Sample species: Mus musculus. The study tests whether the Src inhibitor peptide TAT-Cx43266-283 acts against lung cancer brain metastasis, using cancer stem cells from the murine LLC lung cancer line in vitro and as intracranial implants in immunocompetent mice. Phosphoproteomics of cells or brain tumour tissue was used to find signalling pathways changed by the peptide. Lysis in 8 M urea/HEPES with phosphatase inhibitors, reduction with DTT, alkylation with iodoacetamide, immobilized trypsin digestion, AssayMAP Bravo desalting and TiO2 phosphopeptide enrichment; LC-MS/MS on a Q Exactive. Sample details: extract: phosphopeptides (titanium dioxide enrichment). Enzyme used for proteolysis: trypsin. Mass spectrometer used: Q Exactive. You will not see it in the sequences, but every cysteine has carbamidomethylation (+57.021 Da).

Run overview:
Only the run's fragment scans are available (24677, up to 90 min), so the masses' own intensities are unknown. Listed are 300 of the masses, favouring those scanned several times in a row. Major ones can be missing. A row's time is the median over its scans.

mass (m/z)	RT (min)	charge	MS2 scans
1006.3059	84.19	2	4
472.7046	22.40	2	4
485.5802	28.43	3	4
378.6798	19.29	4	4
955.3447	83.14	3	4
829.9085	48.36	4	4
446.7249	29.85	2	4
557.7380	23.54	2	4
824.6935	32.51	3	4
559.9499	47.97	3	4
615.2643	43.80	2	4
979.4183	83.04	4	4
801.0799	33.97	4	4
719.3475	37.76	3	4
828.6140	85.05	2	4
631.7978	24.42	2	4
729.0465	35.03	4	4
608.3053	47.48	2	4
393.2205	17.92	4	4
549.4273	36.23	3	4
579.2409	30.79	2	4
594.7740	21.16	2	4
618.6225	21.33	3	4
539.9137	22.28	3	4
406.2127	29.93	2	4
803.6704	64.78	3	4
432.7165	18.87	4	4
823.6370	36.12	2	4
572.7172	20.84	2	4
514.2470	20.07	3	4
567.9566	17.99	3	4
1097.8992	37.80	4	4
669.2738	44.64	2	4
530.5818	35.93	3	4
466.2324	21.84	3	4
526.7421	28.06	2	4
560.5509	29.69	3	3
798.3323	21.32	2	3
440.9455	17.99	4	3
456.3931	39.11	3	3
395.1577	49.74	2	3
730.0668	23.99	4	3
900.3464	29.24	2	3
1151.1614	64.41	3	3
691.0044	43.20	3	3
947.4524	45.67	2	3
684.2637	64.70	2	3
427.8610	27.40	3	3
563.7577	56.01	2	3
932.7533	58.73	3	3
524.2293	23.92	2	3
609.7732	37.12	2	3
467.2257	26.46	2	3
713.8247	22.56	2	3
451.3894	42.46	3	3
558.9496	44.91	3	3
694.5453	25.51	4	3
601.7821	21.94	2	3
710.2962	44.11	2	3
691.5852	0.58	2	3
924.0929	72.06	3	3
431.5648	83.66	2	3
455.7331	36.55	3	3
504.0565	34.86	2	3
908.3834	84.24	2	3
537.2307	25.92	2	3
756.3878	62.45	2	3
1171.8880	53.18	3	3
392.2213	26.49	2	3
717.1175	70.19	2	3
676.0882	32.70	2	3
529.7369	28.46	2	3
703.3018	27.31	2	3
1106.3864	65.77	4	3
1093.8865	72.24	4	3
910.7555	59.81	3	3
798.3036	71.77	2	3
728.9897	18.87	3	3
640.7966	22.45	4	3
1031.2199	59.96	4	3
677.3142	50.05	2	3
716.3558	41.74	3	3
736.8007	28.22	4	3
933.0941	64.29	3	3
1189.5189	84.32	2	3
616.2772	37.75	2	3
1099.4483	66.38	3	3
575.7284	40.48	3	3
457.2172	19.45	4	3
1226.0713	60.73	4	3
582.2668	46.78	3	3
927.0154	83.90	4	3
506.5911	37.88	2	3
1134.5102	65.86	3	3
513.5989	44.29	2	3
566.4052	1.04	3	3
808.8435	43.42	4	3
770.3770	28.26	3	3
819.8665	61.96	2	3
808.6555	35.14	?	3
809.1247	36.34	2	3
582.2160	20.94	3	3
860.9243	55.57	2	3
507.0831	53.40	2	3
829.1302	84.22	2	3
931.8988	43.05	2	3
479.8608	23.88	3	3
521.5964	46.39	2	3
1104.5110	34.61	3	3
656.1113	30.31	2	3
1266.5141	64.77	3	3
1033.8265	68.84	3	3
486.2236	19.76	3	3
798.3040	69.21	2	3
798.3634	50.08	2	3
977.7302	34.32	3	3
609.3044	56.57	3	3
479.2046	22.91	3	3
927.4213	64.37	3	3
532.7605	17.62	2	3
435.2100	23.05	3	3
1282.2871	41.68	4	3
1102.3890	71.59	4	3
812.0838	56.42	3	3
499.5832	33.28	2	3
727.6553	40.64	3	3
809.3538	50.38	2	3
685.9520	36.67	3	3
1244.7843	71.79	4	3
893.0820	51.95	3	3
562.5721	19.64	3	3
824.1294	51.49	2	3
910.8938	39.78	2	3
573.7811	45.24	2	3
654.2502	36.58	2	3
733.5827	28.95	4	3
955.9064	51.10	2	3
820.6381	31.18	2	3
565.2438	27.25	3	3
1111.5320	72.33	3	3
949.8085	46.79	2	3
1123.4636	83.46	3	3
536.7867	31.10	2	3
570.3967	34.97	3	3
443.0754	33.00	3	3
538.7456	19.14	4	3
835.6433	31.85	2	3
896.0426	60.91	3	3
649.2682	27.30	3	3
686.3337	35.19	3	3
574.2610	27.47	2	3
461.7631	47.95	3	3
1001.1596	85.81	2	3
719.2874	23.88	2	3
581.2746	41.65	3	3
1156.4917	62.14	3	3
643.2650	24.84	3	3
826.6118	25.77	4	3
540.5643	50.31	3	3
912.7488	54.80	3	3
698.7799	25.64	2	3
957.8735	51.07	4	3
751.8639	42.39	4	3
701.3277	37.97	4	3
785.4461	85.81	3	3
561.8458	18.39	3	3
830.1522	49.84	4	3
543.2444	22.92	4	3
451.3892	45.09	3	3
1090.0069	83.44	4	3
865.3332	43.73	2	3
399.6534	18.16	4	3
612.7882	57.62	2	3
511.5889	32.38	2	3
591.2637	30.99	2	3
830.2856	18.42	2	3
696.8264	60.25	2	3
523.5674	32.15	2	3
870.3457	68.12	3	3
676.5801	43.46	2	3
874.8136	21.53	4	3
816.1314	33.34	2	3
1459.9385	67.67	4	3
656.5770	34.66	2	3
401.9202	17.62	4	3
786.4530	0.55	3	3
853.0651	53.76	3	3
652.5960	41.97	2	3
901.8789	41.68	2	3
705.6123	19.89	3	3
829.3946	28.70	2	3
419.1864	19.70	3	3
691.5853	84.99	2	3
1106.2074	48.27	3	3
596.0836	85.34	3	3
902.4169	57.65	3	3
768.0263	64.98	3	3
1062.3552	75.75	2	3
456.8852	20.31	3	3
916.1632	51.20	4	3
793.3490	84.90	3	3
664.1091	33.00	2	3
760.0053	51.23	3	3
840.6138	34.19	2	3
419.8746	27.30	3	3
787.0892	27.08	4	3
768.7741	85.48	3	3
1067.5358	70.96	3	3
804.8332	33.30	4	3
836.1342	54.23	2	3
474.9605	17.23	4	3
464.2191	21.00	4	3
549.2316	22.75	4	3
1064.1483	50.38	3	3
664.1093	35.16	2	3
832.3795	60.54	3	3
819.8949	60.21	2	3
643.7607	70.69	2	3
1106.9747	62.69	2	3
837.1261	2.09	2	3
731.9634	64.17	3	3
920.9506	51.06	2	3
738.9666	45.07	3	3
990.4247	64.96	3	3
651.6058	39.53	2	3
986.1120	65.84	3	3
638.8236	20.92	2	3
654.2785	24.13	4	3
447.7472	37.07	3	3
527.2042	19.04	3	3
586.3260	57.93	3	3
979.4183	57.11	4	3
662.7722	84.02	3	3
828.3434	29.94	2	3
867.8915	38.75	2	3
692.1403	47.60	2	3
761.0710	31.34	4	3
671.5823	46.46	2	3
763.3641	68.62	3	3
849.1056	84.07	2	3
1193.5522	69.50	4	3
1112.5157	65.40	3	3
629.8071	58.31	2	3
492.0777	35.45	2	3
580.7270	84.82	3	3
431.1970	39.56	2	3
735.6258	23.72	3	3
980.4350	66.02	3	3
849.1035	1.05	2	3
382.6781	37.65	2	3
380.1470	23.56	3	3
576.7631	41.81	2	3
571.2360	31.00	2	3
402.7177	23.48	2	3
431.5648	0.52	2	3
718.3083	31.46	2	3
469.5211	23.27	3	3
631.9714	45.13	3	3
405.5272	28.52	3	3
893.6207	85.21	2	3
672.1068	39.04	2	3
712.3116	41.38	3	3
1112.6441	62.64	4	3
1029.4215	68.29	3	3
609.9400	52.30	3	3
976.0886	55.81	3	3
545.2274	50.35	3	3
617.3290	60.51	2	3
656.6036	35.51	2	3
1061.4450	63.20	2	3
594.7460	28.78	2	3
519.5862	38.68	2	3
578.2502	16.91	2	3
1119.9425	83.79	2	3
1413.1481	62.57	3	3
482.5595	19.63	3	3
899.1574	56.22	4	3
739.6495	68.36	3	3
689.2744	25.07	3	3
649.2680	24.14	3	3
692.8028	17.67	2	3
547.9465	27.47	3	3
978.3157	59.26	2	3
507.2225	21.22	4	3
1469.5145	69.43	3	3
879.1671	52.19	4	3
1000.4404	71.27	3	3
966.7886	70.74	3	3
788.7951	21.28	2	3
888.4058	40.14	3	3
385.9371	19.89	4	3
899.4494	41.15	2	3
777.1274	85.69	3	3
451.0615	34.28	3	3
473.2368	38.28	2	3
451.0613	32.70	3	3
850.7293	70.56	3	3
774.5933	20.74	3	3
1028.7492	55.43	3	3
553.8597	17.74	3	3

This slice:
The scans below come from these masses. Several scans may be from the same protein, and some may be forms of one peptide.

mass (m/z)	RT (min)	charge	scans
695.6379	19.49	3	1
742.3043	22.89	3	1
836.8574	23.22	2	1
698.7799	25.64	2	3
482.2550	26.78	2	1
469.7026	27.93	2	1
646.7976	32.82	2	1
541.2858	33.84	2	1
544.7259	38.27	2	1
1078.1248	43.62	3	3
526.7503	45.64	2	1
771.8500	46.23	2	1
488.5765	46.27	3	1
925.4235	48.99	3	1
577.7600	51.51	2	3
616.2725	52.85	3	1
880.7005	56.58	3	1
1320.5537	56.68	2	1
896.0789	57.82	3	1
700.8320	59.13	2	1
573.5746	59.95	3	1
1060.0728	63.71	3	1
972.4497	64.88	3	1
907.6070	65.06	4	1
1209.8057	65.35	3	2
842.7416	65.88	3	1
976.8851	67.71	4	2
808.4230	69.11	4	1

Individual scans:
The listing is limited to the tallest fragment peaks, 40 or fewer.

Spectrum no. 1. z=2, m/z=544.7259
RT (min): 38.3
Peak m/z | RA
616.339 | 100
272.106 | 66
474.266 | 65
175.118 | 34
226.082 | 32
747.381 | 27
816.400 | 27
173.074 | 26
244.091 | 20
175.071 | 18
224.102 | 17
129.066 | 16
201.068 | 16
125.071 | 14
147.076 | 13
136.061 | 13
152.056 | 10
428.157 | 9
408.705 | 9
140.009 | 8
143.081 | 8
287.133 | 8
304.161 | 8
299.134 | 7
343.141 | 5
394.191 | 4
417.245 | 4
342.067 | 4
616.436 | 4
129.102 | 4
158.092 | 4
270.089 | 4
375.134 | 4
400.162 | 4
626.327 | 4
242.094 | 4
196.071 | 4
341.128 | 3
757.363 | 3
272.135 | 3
Assignment: SSS(ph)MAAGLER (prob. 99%)
Assigned peaks: int(AG) at 129.066 | int(AA) at 143.081 | a2 at 147.076 | y1-17 at 158.092 | b2 at 175.071 | y1 at 175.118 | b3-98 at 244.091 | y2-17 at 287.133 | y2 at 304.161 | b3 at 342.067 | b4-98 at 375.134 | y8-98(2+) at 408.705 | y3 at 417.245 | y4 at 474.266 | y6 at 616.339 | y7 at 747.381 | y8-98 at 816.400

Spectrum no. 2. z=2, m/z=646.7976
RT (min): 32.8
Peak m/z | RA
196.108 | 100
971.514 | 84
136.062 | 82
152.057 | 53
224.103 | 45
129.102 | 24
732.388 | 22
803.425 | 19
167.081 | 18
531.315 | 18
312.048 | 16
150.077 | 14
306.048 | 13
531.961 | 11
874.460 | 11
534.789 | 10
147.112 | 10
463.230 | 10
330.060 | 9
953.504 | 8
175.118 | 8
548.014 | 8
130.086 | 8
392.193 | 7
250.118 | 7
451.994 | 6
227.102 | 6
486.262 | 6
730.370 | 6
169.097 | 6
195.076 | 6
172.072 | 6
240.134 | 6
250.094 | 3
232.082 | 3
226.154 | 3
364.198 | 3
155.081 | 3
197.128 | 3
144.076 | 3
Assignment: GS(ph)PPAAGGSPSSLK (prob. 99%)
Assigned peaks: y1-18 at 129.102 | y1-17 at 130.086 | y1 at 147.112 | b3-98 at 224.103 | int(PAA) at 240.134 | b5-98 at 392.193 | b6-98 at 463.230 | y11(2+) at 486.262 | y5 at 531.315 | y12(2+) at 534.789 | y8 at 732.388 | y9 at 803.425 | y10 at 874.460 | y11-18 at 953.504 | y11 at 971.514

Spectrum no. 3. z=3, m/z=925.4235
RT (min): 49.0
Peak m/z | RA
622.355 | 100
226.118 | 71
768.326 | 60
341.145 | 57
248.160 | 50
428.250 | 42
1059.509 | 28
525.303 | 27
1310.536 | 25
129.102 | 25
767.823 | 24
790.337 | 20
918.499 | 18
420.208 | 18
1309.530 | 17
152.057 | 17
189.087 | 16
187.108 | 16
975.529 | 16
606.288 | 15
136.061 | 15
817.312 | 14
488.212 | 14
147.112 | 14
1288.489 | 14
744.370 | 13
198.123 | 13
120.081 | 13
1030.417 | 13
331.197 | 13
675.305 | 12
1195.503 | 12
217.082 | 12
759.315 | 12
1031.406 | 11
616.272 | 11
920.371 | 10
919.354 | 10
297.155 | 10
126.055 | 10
Assignment: FPVREDLSDVT(ph)DEDTGPAQPPPPSK (prob. 50%) / FPVREDLSDVTDEDT(ph)GPAQPPPPSK (prob. 35%) / FPVREDLS(ph)DVTDEDTGPAQPPPPSK (prob. 5%)
The fragments leave the site open.
Assigned peaks for the first candidate: imm. F at 120.081 | y1-18 at 129.102 | y1 at 147.112 | int(GPA) at 226.118 | int(PAQ) at 297.155 | y3 at 331.197 | y4 at 428.250 | y5 at 525.303 | y6 at 622.355 | b6 at 744.370 | y9 at 918.499 | b16-17(2+) at 920.371 | y10 at 975.529 | b9 at 1059.509

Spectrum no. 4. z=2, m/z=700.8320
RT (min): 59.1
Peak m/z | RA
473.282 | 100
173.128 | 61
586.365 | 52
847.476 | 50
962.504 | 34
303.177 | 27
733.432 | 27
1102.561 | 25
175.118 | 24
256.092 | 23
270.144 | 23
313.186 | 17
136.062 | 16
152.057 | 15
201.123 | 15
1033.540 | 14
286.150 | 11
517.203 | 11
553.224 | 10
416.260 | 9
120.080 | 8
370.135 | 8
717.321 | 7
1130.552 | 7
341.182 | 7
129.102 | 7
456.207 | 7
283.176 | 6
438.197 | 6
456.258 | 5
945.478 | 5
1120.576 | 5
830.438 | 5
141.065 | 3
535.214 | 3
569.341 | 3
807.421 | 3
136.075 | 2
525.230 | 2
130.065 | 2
Assignment: SLS(ph)ADNFIGIQR (prob. 95%)
Assigned peaks: imm. F at 120.080 | a2 at 173.128 | y1 at 175.118 | b2 at 201.123 | b3-98 at 270.144 | y2-17 at 286.150 | y2 at 303.177 | b4-98 at 341.182 | y3 at 416.260 | b5-98 at 456.207 | y4-17 at 456.258 | y4 at 473.282 | y5-17 at 569.341 | y5 at 586.365 | b7-98 at 717.321 | y6 at 733.432 | y7 at 847.476 | y8-17 at 945.478 | y8 at 962.504 | y9 at 1033.540 | y10-98 at 1102.561

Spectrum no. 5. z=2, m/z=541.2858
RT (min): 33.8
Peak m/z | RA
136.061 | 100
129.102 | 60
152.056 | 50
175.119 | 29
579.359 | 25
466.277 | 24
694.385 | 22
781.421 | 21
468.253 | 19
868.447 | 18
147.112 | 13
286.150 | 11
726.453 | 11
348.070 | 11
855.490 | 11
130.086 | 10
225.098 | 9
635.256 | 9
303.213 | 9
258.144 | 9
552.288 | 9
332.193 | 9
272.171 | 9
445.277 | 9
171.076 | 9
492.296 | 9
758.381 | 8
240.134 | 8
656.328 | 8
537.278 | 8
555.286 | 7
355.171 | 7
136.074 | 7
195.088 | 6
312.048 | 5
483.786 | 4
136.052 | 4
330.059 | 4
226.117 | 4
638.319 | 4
Assignment: KES(ph)LVLGQK (prob. 90%)
Assigned peaks: y1-18 at 129.102 | y1-17 at 130.086 | y1 at 147.112 | b2-18 at 240.134 | b2 at 258.144 | y3 at 332.193 | y4 at 445.277 | precursor-98(2+) at 492.296 | y7-98 at 726.453 | y8-98 at 855.490

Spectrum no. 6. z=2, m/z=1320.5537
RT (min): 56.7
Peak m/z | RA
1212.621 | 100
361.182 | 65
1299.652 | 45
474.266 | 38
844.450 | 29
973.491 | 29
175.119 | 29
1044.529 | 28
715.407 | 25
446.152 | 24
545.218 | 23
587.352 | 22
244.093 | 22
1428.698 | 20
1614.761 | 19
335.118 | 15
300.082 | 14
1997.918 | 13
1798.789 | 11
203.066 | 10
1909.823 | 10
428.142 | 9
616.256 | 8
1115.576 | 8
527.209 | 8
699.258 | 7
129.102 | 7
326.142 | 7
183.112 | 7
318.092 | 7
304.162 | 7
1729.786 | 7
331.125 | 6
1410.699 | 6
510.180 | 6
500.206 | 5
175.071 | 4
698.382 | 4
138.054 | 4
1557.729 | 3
Assignment: DSDQVAQS(ph)DGEESPAAEEQLLGER (prob. 99%)
Assigned peaks: a2 at 175.071 | y1 at 175.119 | b2 at 203.066 | int(DQ) at 244.093 | b3-18 at 300.082 | y2 at 304.162 | b3 at 318.092 | int(SDQ) at 331.125 | y3 at 361.182 | b4-18 at 428.142 | b4 at 446.152 | y4 at 474.266 | b5-18 at 527.209 | b5 at 545.218 | y5 at 587.352 | b6 at 616.256 | y6-17 at 698.382 | y6 at 715.407 | y7 at 844.450 | y8 at 973.491 | y9 at 1044.529 | y10 at 1115.576 | y11 at 1212.621 | y12 at 1299.652 | y13-18 at 1410.699 | y13 at 1428.698 | y14 at 1557.729 | y15 at 1614.761 | y16 at 1729.786 | y17-98 at 1798.789 | y19-98 at 1997.918

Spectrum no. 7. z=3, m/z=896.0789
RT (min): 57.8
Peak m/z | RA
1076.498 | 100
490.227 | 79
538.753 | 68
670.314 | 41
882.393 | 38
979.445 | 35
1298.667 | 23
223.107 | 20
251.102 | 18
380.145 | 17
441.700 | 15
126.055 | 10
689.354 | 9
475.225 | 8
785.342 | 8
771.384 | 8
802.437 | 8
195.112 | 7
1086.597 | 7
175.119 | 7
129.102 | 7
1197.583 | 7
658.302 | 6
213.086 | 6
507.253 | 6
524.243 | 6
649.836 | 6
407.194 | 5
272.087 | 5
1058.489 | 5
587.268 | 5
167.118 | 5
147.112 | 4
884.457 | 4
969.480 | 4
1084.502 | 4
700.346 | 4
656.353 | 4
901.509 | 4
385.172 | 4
Assignment: S(ph)SSTGNLLDKDDLALPPPDYGTSSR (prob. 30%) / SS(ph)STGNLLDKDDLALPPPDYGTSSR (prob. 25%) / SSS(ph)TGNLLDKDDLALPPPDYGTSSR (prob. 20%) / SSST(ph)GNLLDKDDLALPPPDYGTSSR (prob. 10%)
The fragments leave the site open.
Assigned peaks for the first candidate: int(PP-28) at 167.118 | y1 at 175.119 | int(PP) at 195.112 | int(PD) at 213.086 | int(PPPD) at 407.194 | y8(2+) at 441.700 | y9(2+) at 490.227 | y5 at 507.253 | y10(2+) at 538.753 | y6 at 670.314 | y7 at 785.342 | y8 at 882.393 | y9 at 979.445 | y10-18 at 1058.489 | y10 at 1076.498

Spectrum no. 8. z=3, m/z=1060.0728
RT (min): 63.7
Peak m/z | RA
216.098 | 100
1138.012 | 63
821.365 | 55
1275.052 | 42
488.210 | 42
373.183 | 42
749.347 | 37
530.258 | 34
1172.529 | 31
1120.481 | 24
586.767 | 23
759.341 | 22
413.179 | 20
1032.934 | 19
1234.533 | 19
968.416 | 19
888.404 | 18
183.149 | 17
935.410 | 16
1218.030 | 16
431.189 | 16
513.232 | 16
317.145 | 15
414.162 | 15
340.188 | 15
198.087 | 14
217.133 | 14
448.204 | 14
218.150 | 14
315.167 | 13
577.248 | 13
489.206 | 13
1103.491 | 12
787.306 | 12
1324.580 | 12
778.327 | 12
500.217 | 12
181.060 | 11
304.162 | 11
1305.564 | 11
Assignment: ATEWSDDES(ph)GNPFGGNEANGGANPFEDDAK (prob. 55%) / ATEWS(ph)DDESGNPFGGNEANGGANPFEDDAK (prob. 30%) / AT(ph)EWSDDESGNPFGGNEANGGANPFEDDAK (prob. 5%)
The fragments leave the site open.
Assigned peaks for the first candidate: y2 at 218.150 | y3-18 at 315.167 | y4 at 448.204 | b4 at 488.210 | y5 at 577.248 | y7 at 821.365 | y8 at 935.410 | y11 at 1120.481 | y12 at 1234.533 | y13 at 1305.564

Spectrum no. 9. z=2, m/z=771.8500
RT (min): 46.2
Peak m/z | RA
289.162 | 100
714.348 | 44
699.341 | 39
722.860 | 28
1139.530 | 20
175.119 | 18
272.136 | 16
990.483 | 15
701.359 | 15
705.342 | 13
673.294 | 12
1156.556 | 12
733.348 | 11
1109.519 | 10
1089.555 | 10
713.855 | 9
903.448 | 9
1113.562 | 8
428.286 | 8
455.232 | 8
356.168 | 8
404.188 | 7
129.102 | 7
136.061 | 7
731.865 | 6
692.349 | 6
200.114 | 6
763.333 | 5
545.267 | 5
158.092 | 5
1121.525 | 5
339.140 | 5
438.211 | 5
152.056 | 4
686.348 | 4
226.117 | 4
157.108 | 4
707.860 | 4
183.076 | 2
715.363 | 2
Assignment: unassigned

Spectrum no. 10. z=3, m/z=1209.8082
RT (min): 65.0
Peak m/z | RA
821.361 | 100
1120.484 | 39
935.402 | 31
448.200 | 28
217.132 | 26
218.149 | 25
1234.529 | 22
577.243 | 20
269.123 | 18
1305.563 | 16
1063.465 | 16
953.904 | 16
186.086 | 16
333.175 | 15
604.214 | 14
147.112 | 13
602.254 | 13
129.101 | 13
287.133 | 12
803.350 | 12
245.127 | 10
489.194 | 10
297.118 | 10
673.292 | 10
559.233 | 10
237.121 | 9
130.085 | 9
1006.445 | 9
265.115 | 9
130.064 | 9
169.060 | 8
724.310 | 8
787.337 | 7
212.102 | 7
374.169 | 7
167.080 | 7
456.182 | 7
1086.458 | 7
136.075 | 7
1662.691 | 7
Assignment: GQTYATEWS(ph)DDESGNPFGGNEANGGANPFEDDAK (prob. 40%) / GQTYAT(ph)EWSDDESGNPFGGNEANGGANPFEDDAK (prob. 35%) / GQTYATEWSDDES(ph)GNPFGGNEANGGANPFEDDAK (prob. 25%)
The fragments leave the site open.
Assigned peaks for the first candidate: y1-18 at 129.101 | y1-17 at 130.085 | imm. Y at 136.075 | y1 at 147.112 | b2-17 at 169.060 | b2 at 186.086 | int(NP) at 212.102 | int(PF-28) at 217.132 | y2 at 218.149 | int(TY-28) at 237.121 | int(PF) at 245.127 | int(TY) at 265.115 | b3-18 at 269.123 | b3 at 287.133 | y3 at 333.175 | int(PFE) at 374.169 | y4 at 448.200 | int(PFED) at 489.194 | y5-18 at 559.233 | y5 at 577.243 | int(PFGGNE) at 602.254 | y6 at 724.310 | y7 at 821.361 | y8 at 935.402 | y19(2+) at 953.904 | y9 at 1006.445 | y10 at 1063.465 | y11 at 1120.484 | y12 at 1234.529 | y13 at 1305.563 | y17 at 1662.691

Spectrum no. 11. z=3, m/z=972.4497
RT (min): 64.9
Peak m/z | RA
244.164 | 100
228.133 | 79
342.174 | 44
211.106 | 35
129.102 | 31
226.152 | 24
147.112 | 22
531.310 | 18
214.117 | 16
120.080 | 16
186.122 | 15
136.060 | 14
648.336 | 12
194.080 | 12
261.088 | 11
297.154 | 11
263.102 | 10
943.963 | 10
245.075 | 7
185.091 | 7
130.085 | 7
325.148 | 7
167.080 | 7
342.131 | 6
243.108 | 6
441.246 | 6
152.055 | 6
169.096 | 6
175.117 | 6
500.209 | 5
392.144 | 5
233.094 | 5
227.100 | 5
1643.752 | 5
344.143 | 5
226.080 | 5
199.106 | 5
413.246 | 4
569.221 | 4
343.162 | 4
Assignment: VQNVEDFVPEDGLDRS(ph)FLEDTSVPK (prob. 85%)
Assigned peaks: imm. F at 120.080 | y1-18 at 129.102 | y1-17 at 130.085 | y1 at 147.112 | int(NV-28) at 186.122 | int(PE-28) at 199.106 | b2-17 at 211.106 | int(NV) at 214.117 | y2-18 at 226.152 | int(PE) at 227.100 | b2 at 228.133 | int(QN) at 243.108 | y2 at 244.164 | int(ED) at 245.075 | int(DF) at 263.102 | b3-17 at 325.148 | b3 at 342.174 | int(VED) at 344.143 | int(EDF) at 392.144 | a4 at 413.246 | b4 at 441.246 | y5 at 531.310 | y17-98(2+) at 943.963 | y14 at 1643.752

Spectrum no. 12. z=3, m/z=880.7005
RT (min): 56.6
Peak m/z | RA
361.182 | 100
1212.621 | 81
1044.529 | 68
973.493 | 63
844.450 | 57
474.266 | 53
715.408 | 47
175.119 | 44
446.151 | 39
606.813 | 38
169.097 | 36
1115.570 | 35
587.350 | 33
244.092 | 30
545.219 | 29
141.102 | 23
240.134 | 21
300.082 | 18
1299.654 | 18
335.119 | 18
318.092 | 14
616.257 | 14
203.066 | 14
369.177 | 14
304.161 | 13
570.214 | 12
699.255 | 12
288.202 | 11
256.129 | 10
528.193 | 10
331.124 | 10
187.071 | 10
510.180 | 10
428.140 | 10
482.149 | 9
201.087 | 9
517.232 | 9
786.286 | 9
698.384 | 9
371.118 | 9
Same neutral mass as scan 6, in a different charge state and at about the same time. Shared peaks include scan 6's y5, y6, y7, y8, y9, y10, y11 and y12.
Assignment: DSDQVAQS(ph)DGEESPAAEEQLLGER (prob. 90%) / DSDQVAQSDGEES(ph)PAAEEQLLGER (prob. 10%)
The fragments leave the site open.
Assigned peaks for the first candidate: int(PA-28) at 141.102 | int(PA) at 169.097 | y1 at 175.119 | int(GE) at 187.071 | int(AE) at 201.087 | b2 at 203.066 | int(PAA) at 240.134 | int(DQ) at 244.092 | int(SPA) at 256.129 | b3-18 at 300.082 | y2 at 304.161 | b3 at 318.092 | int(SDQ) at 331.124 | y3 at 361.182 | int(PAAE) at 369.177 | b4-18 at 428.140 | b4 at 446.151 | y4 at 474.266 | b5-17 at 528.193 | b5 at 545.219 | y5 at 587.350 | y11(2+) at 606.813 | b6 at 616.257 | y6-17 at 698.384 | y6 at 715.408 | y7 at 844.450 | y8 at 973.493 | y9 at 1044.529 | y10 at 1115.570 | y11 at 1212.621 | y12 at 1299.654

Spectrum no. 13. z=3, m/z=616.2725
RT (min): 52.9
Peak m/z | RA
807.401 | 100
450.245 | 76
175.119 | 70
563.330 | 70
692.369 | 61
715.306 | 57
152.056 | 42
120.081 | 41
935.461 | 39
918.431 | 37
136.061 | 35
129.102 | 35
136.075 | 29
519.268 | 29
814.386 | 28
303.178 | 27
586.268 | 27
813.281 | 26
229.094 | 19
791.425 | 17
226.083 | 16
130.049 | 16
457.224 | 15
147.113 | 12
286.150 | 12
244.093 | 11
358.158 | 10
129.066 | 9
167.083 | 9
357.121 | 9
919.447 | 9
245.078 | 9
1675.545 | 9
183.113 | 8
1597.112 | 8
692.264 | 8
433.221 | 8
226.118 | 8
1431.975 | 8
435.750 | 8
Assignment: KS(ph)QMEEVQDELFQR (prob. 99%)
Assigned peaks: imm. F at 120.081 | y1 at 175.119 | int(QD) at 244.093 | int(DE) at 245.078 | y2-17 at 286.150 | y2 at 303.178 | b6-98(2+) at 358.158 | y3-17 at 433.221 | y3 at 450.245 | b4-98 at 457.224 | y4 at 563.330 | b5-98 at 586.268 | y5 at 692.369 | b6-98 at 715.306 | y6 at 807.401 | b6 at 813.281 | b7-98 at 814.386 | y7-17 at 918.431 | y7 at 935.461

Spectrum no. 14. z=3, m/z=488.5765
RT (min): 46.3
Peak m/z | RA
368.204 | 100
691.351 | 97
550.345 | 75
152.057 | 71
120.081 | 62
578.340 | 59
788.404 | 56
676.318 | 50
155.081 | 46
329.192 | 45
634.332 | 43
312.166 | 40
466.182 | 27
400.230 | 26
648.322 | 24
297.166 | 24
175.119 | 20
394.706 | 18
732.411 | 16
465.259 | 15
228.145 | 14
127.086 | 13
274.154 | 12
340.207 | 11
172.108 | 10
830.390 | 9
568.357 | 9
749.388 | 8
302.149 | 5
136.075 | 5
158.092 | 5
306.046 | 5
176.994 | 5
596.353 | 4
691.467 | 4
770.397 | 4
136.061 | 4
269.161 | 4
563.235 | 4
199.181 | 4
Assignment: RAS(ph)APLPGFSAPGR (prob. 99%)
Assigned peaks: imm. F at 120.081 | int(PG-28) at 127.086 | int(PG) at 155.081 | y1-17 at 158.092 | y1 at 175.119 | b2 at 228.145 | b3-98 at 297.166 | int(PGF) at 302.149 | y3-17 at 312.166 | y3 at 329.192 | b4-98 at 368.204 | y8(2+) at 394.706 | y4 at 400.230 | b5-98 at 465.259 | b4 at 466.182 | b5 at 563.235 | b6-98 at 578.340 | y6 at 634.332 | a6 at 648.322 | b6 at 676.318 | y7 at 691.351 | b8-98 at 732.411 | y8-18 at 770.397 | y8 at 788.404 | b8 at 830.390

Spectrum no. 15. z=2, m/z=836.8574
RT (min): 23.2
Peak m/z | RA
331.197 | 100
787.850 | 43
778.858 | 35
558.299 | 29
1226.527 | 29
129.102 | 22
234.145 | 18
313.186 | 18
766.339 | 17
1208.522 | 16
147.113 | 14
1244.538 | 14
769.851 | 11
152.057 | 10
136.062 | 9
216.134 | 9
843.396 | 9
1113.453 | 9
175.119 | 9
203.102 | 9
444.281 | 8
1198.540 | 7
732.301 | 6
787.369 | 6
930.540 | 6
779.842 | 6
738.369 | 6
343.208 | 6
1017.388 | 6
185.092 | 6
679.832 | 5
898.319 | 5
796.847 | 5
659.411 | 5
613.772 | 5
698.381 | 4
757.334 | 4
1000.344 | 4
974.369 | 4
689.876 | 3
Assignment: ESS(ph)DEDRDSKLPSK (prob. 95%)
Assigned peaks: y1-18 at 129.102 | y1 at 147.113 | y2-18 at 216.134 | y2 at 234.145 | y3-18 at 313.186 | y3 at 331.197 | y4 at 444.281 | y6 at 659.411 | y12-98(2+) at 679.832 | y8 at 930.540 | b11-98 at 1244.538

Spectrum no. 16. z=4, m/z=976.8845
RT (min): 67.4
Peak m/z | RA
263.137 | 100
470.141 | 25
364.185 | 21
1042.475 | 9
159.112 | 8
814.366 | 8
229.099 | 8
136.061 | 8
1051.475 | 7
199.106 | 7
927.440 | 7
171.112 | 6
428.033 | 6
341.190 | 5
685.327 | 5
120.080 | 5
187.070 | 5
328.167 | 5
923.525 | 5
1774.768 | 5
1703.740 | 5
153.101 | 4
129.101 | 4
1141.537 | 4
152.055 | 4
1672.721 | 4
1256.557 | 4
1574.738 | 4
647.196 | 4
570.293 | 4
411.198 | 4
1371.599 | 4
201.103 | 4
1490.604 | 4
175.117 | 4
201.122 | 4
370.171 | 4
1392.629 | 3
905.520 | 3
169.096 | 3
Assignment: GPQQDS(ph)DS(ph)DDGEALGGNPMVAGFQDDVDIEDQTHGK (prob. 90%)
Assigned peaks: imm. F at 120.080 | y1-18 at 129.101 | int(PMV) at 328.167 | y3 at 341.190 | b4 at 411.198 | y5 at 570.293 | y6 at 685.327 | y7 at 814.366 | y8 at 927.440 | y9 at 1042.475 | y19(2+) at 1051.475 | y10 at 1141.537 | y11 at 1256.557 | y12 at 1371.599 | y15 at 1703.740 | y16 at 1774.768

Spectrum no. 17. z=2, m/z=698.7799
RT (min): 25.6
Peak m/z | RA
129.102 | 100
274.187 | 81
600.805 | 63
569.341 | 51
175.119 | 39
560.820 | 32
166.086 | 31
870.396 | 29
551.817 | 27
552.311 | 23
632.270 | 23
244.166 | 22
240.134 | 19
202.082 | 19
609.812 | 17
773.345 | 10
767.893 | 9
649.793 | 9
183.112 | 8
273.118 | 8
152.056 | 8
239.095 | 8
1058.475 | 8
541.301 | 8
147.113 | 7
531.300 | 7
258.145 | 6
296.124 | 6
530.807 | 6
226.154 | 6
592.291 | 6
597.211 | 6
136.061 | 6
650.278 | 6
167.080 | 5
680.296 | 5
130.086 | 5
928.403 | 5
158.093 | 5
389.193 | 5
Assignment: unassigned

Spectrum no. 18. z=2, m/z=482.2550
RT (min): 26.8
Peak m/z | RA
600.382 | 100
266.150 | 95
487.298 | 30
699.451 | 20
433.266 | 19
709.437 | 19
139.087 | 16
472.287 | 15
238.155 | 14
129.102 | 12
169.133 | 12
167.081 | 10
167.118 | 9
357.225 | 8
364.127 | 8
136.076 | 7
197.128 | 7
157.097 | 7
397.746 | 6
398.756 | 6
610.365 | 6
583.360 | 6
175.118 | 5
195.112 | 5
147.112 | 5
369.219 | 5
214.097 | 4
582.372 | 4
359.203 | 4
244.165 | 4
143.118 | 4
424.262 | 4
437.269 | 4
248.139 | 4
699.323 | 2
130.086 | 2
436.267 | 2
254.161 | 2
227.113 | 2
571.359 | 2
Assignment: S(ph)PVISRPK (prob. 99%)
Assigned peaks: y1-18 at 129.102 | y1-17 at 130.086 | y1 at 147.112 | b2-98 at 167.081 | int(PV-28) at 169.133 | int(PV) at 197.128 | y2 at 244.165 | int(RP) at 254.161 | b3-98 at 266.150 | int(ISR) at 357.225 | b3 at 364.127 | y7(2+) at 398.756 | precursor-98(2+) at 433.266 | y4 at 487.298 | y5-18 at 582.372 | y5-17 at 583.360 | y5 at 600.382 | y6 at 699.451

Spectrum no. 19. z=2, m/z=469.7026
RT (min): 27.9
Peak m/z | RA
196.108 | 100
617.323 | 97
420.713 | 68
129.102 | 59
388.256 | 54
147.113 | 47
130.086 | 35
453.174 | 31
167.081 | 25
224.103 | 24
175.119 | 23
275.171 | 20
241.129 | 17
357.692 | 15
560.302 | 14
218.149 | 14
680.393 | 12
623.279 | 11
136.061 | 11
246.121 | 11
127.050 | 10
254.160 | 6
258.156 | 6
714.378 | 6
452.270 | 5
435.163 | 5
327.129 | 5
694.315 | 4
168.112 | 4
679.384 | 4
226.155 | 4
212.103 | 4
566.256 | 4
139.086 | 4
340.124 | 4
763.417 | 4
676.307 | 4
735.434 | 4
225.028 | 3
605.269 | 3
Assignment: GS(ph)PGGDLGAK (prob. 99%)
Assigned peaks: b2-98 at 127.050 | y1-18 at 129.102 | y1-17 at 130.086 | y1 at 147.113 | int(PGG) at 212.103 | y2 at 218.149 | b3-98 at 224.103 | b2 at 225.028 | y3 at 275.171 | int(PGGD) at 327.129 | y8(2+) at 357.692 | y4 at 388.256 | precursor-98(2+) at 420.713 | b6-98 at 453.174 | y6 at 560.302 | b7-98 at 566.256 | y7 at 617.323 | b8-98 at 623.279 | b9-98 at 694.315 | y8 at 714.378

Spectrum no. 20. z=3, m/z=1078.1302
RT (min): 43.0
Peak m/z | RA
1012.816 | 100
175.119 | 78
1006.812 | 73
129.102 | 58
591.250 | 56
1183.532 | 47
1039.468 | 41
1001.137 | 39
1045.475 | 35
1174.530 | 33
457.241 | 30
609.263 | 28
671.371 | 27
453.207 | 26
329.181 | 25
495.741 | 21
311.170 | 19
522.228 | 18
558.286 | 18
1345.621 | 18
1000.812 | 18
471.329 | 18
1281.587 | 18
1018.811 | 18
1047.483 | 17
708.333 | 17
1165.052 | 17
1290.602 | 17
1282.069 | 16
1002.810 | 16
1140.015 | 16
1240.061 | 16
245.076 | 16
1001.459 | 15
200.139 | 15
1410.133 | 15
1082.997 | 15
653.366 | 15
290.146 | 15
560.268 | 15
Assignment: KAEGATLSNATGAVESTSQAGDRGS(ph)VSS(ph)YDR (prob. 25%) / KAEGATLS(ph)NATGAVESTSQAGDRGSVSS(ph)YDR (prob. 15%) / KAEGATLSNATGAVESTS(ph)QAGDRGSVSS(ph)YDR (prob. 15%) / KAEGATLSNATGAVES(ph)TSQAGDRGSVSS(ph)YDR (prob. 15%)
The fragments leave the site open.
Assigned peaks for the first candidate: y1 at 175.119 | b2 at 200.139 | y2 at 290.146 | b3-18 at 311.170 | b3 at 329.181 | y3 at 453.207 | b5 at 457.241 | y4-98 at 522.228 | b6 at 558.286 | y5-98 at 609.263 | b7-18 at 653.366 | b7 at 671.371 | y6-98 at 708.333 | precursor-98(3+) at 1045.475 | b25-98(2+) at 1165.052

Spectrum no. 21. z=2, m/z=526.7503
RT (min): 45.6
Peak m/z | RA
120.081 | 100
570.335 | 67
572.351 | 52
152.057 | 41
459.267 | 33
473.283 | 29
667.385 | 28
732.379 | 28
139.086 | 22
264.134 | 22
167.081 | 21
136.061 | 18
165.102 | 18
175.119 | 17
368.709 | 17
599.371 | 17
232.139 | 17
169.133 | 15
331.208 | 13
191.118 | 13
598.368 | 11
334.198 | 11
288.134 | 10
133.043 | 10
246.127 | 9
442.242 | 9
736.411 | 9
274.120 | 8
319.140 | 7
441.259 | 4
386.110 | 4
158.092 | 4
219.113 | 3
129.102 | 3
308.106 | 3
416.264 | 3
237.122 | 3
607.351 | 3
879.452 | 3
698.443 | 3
Assignment: FAS(ph)PPGLQR (prob. 99%)
Assigned peaks: imm. F at 120.081 | y1-17 at 158.092 | y1 at 175.119 | a2 at 191.118 | b2 at 219.113 | b3-98 at 288.134 | y6(2+) at 334.198 | y7-98(2+) at 368.709 | b3 at 386.110 | y3 at 416.264 | y4 at 473.283 | y5 at 570.335 | y6 at 667.385 | y7-98 at 736.411

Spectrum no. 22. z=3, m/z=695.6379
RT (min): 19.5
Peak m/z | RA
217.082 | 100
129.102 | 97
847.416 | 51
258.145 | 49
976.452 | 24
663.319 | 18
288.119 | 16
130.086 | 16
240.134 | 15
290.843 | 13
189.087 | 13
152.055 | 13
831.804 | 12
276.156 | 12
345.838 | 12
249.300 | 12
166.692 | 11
Assignment: TDAQKTES(ph)PAEGKEQEEK (prob. 80%) / TDAQKT(ph)ESPAEGKEQEEK (prob. 5%)
The fragments leave the site open.
Assigned peaks for the first candidate: y1-18 at 129.102 | y1-17 at 130.086 | a2 at 189.087 | b2 at 217.082 | y2-18 at 258.145 | y2 at 276.156 | b3 at 288.119 | b13-98(2+) at 663.319 | y7 at 847.416 | y8 at 976.452

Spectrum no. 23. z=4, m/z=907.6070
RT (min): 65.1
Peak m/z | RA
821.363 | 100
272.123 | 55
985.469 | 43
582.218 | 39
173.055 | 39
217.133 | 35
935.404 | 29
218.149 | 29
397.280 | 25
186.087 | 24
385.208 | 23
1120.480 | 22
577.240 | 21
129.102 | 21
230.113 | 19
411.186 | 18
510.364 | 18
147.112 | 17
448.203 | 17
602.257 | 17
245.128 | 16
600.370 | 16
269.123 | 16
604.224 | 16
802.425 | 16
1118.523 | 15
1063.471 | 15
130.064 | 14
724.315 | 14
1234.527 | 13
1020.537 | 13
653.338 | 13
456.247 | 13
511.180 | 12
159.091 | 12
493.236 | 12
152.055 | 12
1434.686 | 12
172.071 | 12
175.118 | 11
Assignment: GQTYATEWS(ph)DDESGNPFGGNEANGGANPFEDDAK (prob. 25%) / GQT(ph)YATEWSDDESGNPFGGNEANGGANPFEDDAK (prob. 25%) / GQTYATEWSDDES(ph)GNPFGGNEANGGANPFEDDAK (prob. 20%) / GQTYAT(ph)EWSDDESGNPFGGNEANGGANPFEDDAK (prob. 15%)
The fragments leave the site open.
Assigned peaks for the first candidate: y1-18 at 129.102 | y1 at 147.112 | imm. W at 159.091 | b2 at 186.087 | y2 at 218.149 | b3-18 at 269.123 | y7(2+) at 411.186 | y4 at 448.203 | y5 at 577.240 | int(PFGGNE) at 602.257 | int(PFEDD) at 604.224 | y6 at 724.315 | y7 at 821.363 | y8 at 935.404 | y10 at 1063.471 | y11 at 1120.480 | y12 at 1234.527

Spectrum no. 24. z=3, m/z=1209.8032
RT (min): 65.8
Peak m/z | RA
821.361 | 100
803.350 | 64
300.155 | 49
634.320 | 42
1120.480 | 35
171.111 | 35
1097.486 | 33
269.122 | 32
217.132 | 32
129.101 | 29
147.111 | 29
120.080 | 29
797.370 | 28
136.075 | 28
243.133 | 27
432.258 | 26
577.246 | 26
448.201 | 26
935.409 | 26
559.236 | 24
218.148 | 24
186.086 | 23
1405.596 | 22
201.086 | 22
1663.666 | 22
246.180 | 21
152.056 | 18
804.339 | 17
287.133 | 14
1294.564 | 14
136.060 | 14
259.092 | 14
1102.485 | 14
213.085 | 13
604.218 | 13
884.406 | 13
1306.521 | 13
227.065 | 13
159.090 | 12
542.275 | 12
Assignment: GQTYATEWS(ph)DDESGNPFGGNEANGGANPFEDDAK (prob. 30%) / GQTYAT(ph)EWSDDESGNPFGGNEANGGANPFEDDAK (prob. 30%) / GQTYATEWSDDES(ph)GNPFGGNEANGGANPFEDDAK (prob. 20%) / GQTY(ph)ATEWSDDESGNPFGGNEANGGANPFEDDAK (prob. 5%)
The fragments leave the site open.
Assigned peaks for the first candidate: imm. F at 120.080 | y1-18 at 129.101 | imm. Y at 136.075 | y1 at 147.111 | imm. W at 159.090 | b2 at 186.086 | int(EA) at 201.086 | y2 at 218.148 | b3-18 at 269.122 | b3 at 287.133 | y4 at 448.201 | y5-18 at 559.236 | y5 at 577.246 | int(PFEDD) at 604.218 | y7-17 at 804.339 | y7 at 821.361 | y8 at 935.409 | y11-18 at 1102.485 | y11 at 1120.480

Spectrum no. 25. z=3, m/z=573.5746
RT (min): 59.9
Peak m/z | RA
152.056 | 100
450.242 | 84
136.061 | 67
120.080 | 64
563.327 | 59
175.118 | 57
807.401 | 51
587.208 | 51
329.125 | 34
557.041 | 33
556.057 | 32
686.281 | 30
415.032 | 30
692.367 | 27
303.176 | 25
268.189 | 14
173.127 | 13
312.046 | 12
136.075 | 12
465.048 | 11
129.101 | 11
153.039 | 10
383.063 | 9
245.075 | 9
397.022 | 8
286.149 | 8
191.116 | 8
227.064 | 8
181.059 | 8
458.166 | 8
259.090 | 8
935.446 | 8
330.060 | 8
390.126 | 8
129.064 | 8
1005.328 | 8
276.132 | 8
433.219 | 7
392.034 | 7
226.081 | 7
Against scan 13, the neutral mass is about 128.09 Da lighter. Shared peaks include that scan's y1, y2, y3, y4, y5, y6 and y7.
Assignment: S(ph)QMEEVQDELFQR (prob. 99%)
Assigned peaks: imm. F at 120.080 | y1 at 175.118 | int(DE-18) at 227.064 | int(DE) at 245.075 | int(EE) at 259.090 | int(FQ) at 276.132 | y2-17 at 286.149 | y2 at 303.176 | b3-98 at 329.125 | y3-17 at 433.219 | y3 at 450.242 | b4-98 at 458.166 | y4 at 563.327 | b5-98 at 587.208 | b6-98 at 686.281 | y5 at 692.367 | y6 at 807.401 | y7 at 935.446

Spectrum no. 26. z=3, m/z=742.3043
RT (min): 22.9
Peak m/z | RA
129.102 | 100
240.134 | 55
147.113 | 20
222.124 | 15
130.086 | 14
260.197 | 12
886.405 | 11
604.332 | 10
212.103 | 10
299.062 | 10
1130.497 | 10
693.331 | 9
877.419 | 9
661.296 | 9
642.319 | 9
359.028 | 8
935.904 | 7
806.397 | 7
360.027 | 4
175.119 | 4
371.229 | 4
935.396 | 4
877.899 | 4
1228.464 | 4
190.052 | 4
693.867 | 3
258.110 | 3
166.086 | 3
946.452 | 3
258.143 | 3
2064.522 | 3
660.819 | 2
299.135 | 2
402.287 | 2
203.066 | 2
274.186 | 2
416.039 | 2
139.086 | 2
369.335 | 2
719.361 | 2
Assignment: EKPNSGGTKS(ph)DS(ph)ASDSQEIK (prob. 55%) / EKPNS(ph)GGTKSDS(ph)ASDSQEIK (prob. 15%) / EKPNS(ph)GGTKS(ph)DSASDSQEIK (prob. 5%) / EKPNSGGT(ph)KSDS(ph)ASDSQEIK (prob. 5%)
The fragments leave the site open.
Assigned peaks for the first candidate: y1-18 at 129.102 | y1-17 at 130.086 | y1 at 147.113 | b2-18 at 240.134 | b2 at 258.143 | y2 at 260.197 | int(PNS) at 299.135 | y3-18 at 371.229 | y5 at 604.332 | y6 at 719.361 | y7 at 806.397 | y8 at 877.419 | y18-98(2+) at 935.396 | y18-98(2+) M+1 at 935.904 | y9-98 at 946.452 | y11-98 at 1228.464

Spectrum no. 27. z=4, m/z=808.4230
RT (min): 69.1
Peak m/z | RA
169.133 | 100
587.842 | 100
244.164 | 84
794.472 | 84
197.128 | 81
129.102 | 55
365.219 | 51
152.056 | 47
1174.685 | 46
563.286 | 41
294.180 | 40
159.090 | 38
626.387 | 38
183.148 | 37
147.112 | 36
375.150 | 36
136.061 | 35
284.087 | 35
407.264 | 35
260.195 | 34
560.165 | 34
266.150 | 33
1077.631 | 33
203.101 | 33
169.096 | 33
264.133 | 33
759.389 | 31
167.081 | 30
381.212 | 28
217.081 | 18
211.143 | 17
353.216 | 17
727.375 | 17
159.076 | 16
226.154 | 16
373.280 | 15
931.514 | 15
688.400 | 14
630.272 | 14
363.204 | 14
Assignment: SADTPSAPS(ph)PPPTPAPVPVPLPPSVPAPVSVPK (prob. 75%) / SADTPSAPSPPPT(ph)PAPVPVPLPPSVPAPVSVPK (prob. 15%)
The fragments leave the site open.
Assigned peaks for the first candidate: y1-18 at 129.102 | y1 at 147.112 | b2 at 159.076 | y2-18 at 226.154 | y2 at 244.164 | int(PAP) at 266.150 | int(PVP) at 294.180 | int(PAPV) at 365.219 | b4 at 375.150 | int(PPSV) at 381.212 | int(PVPL) at 407.264 | y12(2+) at 587.842 | y6 at 626.387 | b7 at 630.272 | y8 at 794.472 | y11 at 1077.631 | y12 at 1174.685

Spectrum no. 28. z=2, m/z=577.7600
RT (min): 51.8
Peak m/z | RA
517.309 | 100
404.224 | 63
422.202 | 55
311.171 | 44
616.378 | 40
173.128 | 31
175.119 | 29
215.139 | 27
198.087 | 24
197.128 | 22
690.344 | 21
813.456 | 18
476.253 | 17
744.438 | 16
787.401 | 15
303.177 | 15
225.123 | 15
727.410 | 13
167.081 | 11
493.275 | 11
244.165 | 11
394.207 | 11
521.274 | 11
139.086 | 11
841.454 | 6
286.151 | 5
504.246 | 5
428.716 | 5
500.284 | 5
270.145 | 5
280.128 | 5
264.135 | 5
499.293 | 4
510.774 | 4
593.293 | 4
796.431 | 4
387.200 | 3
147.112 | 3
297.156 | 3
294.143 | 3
Assignment: SLS(ph)PCRAQR (prob. 45%) / S(ph)LSPCRAQR (prob. 20%)
The fragments leave the site open.
Assigned peaks for the first candidate: a2 at 173.128 | y1 at 175.119 | b3-98 at 270.145 | y2-17 at 286.151 | y2 at 303.177 | y6(2+) at 394.207 | y7-98(2+) at 428.716 | y5 at 690.344 | y6 at 787.401

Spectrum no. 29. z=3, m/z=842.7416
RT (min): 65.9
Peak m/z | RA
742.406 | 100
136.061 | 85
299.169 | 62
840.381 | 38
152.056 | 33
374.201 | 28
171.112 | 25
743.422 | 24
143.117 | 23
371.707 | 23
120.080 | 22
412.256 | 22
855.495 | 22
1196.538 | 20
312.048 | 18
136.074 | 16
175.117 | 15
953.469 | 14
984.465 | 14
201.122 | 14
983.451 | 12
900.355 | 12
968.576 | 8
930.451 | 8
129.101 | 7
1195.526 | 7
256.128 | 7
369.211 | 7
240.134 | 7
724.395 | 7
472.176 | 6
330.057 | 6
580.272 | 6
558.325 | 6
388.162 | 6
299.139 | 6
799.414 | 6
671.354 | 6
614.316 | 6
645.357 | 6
Assignment: AVQLMQQMANSNGSILPSALS(ph)ASK (prob. 60%) / AVQLMQQMANSNGSILPSALSAS(ph)K (prob. 40%)
The fragments leave the site open.
Assigned peaks for the first candidate: y1-18 at 129.101 | a2 at 143.117 | b2 at 171.112 | int(SI) at 201.122 | int(PSA) at 256.128 | b3 at 299.169 | int(LPSA) at 369.211 | y8-98(2+) at 371.707 | y4-98 at 374.201 | int(MQQ) at 388.162 | b4 at 412.256 | y4 at 472.176 | y6-98 at 558.325 | y7-98 at 645.357 | b6 at 671.354 | y8-98 at 742.406 | b7 at 799.414 | y8 at 840.381 | y9-98 at 855.495 | b8 at 930.451 | y9 at 953.469 | y10-98 at 968.576 | y19-18(2+) at 983.451 | b9-17 at 984.465

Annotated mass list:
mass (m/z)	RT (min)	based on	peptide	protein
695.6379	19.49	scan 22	TDAQKTES(ph)PAEGKEQEEK (site uncertain)	Matr3
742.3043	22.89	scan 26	EKPNSGGTKS(ph)DS(ph)ASDSQEIK (site uncertain)	Nmt2
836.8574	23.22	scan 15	ESS(ph)DEDRDSKLPSK	Rabl6
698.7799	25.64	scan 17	not assigned	-
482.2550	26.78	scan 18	S(ph)PVISRPK	Enah
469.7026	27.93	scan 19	GS(ph)PGGDLGAK	Nmt2
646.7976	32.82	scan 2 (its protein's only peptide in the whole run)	GS(ph)PPAAGGSPSSLK	Klf3 (rests on one peptide)
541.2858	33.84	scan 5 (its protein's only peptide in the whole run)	KES(ph)LVLGQK	Zfyve16 (rests on one peptide)
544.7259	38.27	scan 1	SSS(ph)MAAGLER	Baiap2
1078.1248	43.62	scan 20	KAEGATLSNATGAVESTSQAGDRGS(ph)VSS(ph)YDR (only a guess)	Pacsin1, if the peptide is right
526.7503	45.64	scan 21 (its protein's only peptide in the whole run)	FAS(ph)PPGLQR	Epb41l1 (rests on one peptide)
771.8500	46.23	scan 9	not assigned	-
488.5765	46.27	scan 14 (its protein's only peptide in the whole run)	RAS(ph)APLPGFSAPGR	Hspb6 (rests on one peptide)
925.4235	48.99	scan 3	FPVREDLSDVT(ph)DEDTGPAQPPPPSK (site uncertain)	Rabl6
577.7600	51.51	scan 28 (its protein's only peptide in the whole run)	SLS(ph)PCRAQR (only a guess)	Krt78 (or a close relative), a contaminant, if the peptide is right (rests on one peptide)
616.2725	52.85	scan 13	KS(ph)QMEEVQDELFQR	Eps8
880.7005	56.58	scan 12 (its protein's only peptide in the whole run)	DSDQVAQS(ph)DGEESPAAEEQLLGER (site uncertain)	Sec31a (rests on one peptide)
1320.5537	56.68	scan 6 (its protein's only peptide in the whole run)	DSDQVAQS(ph)DGEESPAAEEQLLGER	Sec31a (rests on one peptide)
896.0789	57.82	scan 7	S(ph)SSTGNLLDKDDLALPPPDYGTSSR (site uncertain)	Baiap2
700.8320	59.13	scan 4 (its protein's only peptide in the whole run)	SLS(ph)ADNFIGIQR	Ccnyl1 (rests on one peptide)
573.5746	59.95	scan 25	S(ph)QMEEVQDELFQR	Eps8
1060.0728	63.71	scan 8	ATEWSDDES(ph)GNPFGGNEANGGANPFEDDAK (site uncertain)	Pacsin1
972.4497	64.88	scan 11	VQNVEDFVPEDGLDRS(ph)FLEDTSVPK	Rabl6
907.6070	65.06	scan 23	GQTYATEWS(ph)DDESGNPFGGNEANGGANPFEDDAK (site uncertain)	Pacsin1
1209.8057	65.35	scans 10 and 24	GQTYATEWS(ph)DDESGNPFGGNEANGGANPFEDDAK (site uncertain)	Pacsin1
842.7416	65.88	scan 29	AVQLMQQMANSNGSILPSALS(ph)ASK (site uncertain)	Baiap2
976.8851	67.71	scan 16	GPQQDS(ph)DS(ph)DDGEALGGNPMVAGFQDDVDIEDQTHGK	Rabl6
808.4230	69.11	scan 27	SADTPSAPS(ph)PPPTPAPVPVPLPPSVPAPVSVPK (site uncertain)	Eps8

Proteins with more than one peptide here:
- Scans 1, 7 and 29: 3 peptides of BAR/IMD domain-containing adapter protein 2 (Baiap2, Q8BKX1). These scans cover residues 240-263, 365-374 and 453-477 of its 535 residues.
- Scans 3, 11, 15 and 16: 4 peptides of Rab-like protein 6 (Rabl6, Q5U3K5). These scans cover residues 399-423, 431-466, 587-611 and 636-649 of its 725 residues.
- Scans 8, 10, 23 and 24: 2 peptides of Protein kinase C and casein kinase substrate in neurons protein 1 (Pacsin1, Q61644). These scans cover residues 350-383 of its 441 residues. Scan 20 may belong here too.
- Scans 13, 25 and 27: 3 peptides of Epidermal growth factor receptor kinase substrate 8 (Eps8, Q08509). These scans cover residues 616-648 and 683-696 of its 821 residues.
- Scans 19 and 26: 2 peptides of Glycylpeptide N-tetradecanoyltransferase 2 (Nmt2, O70311). These scans cover residues 37-46 and 57-76 of its 529 residues.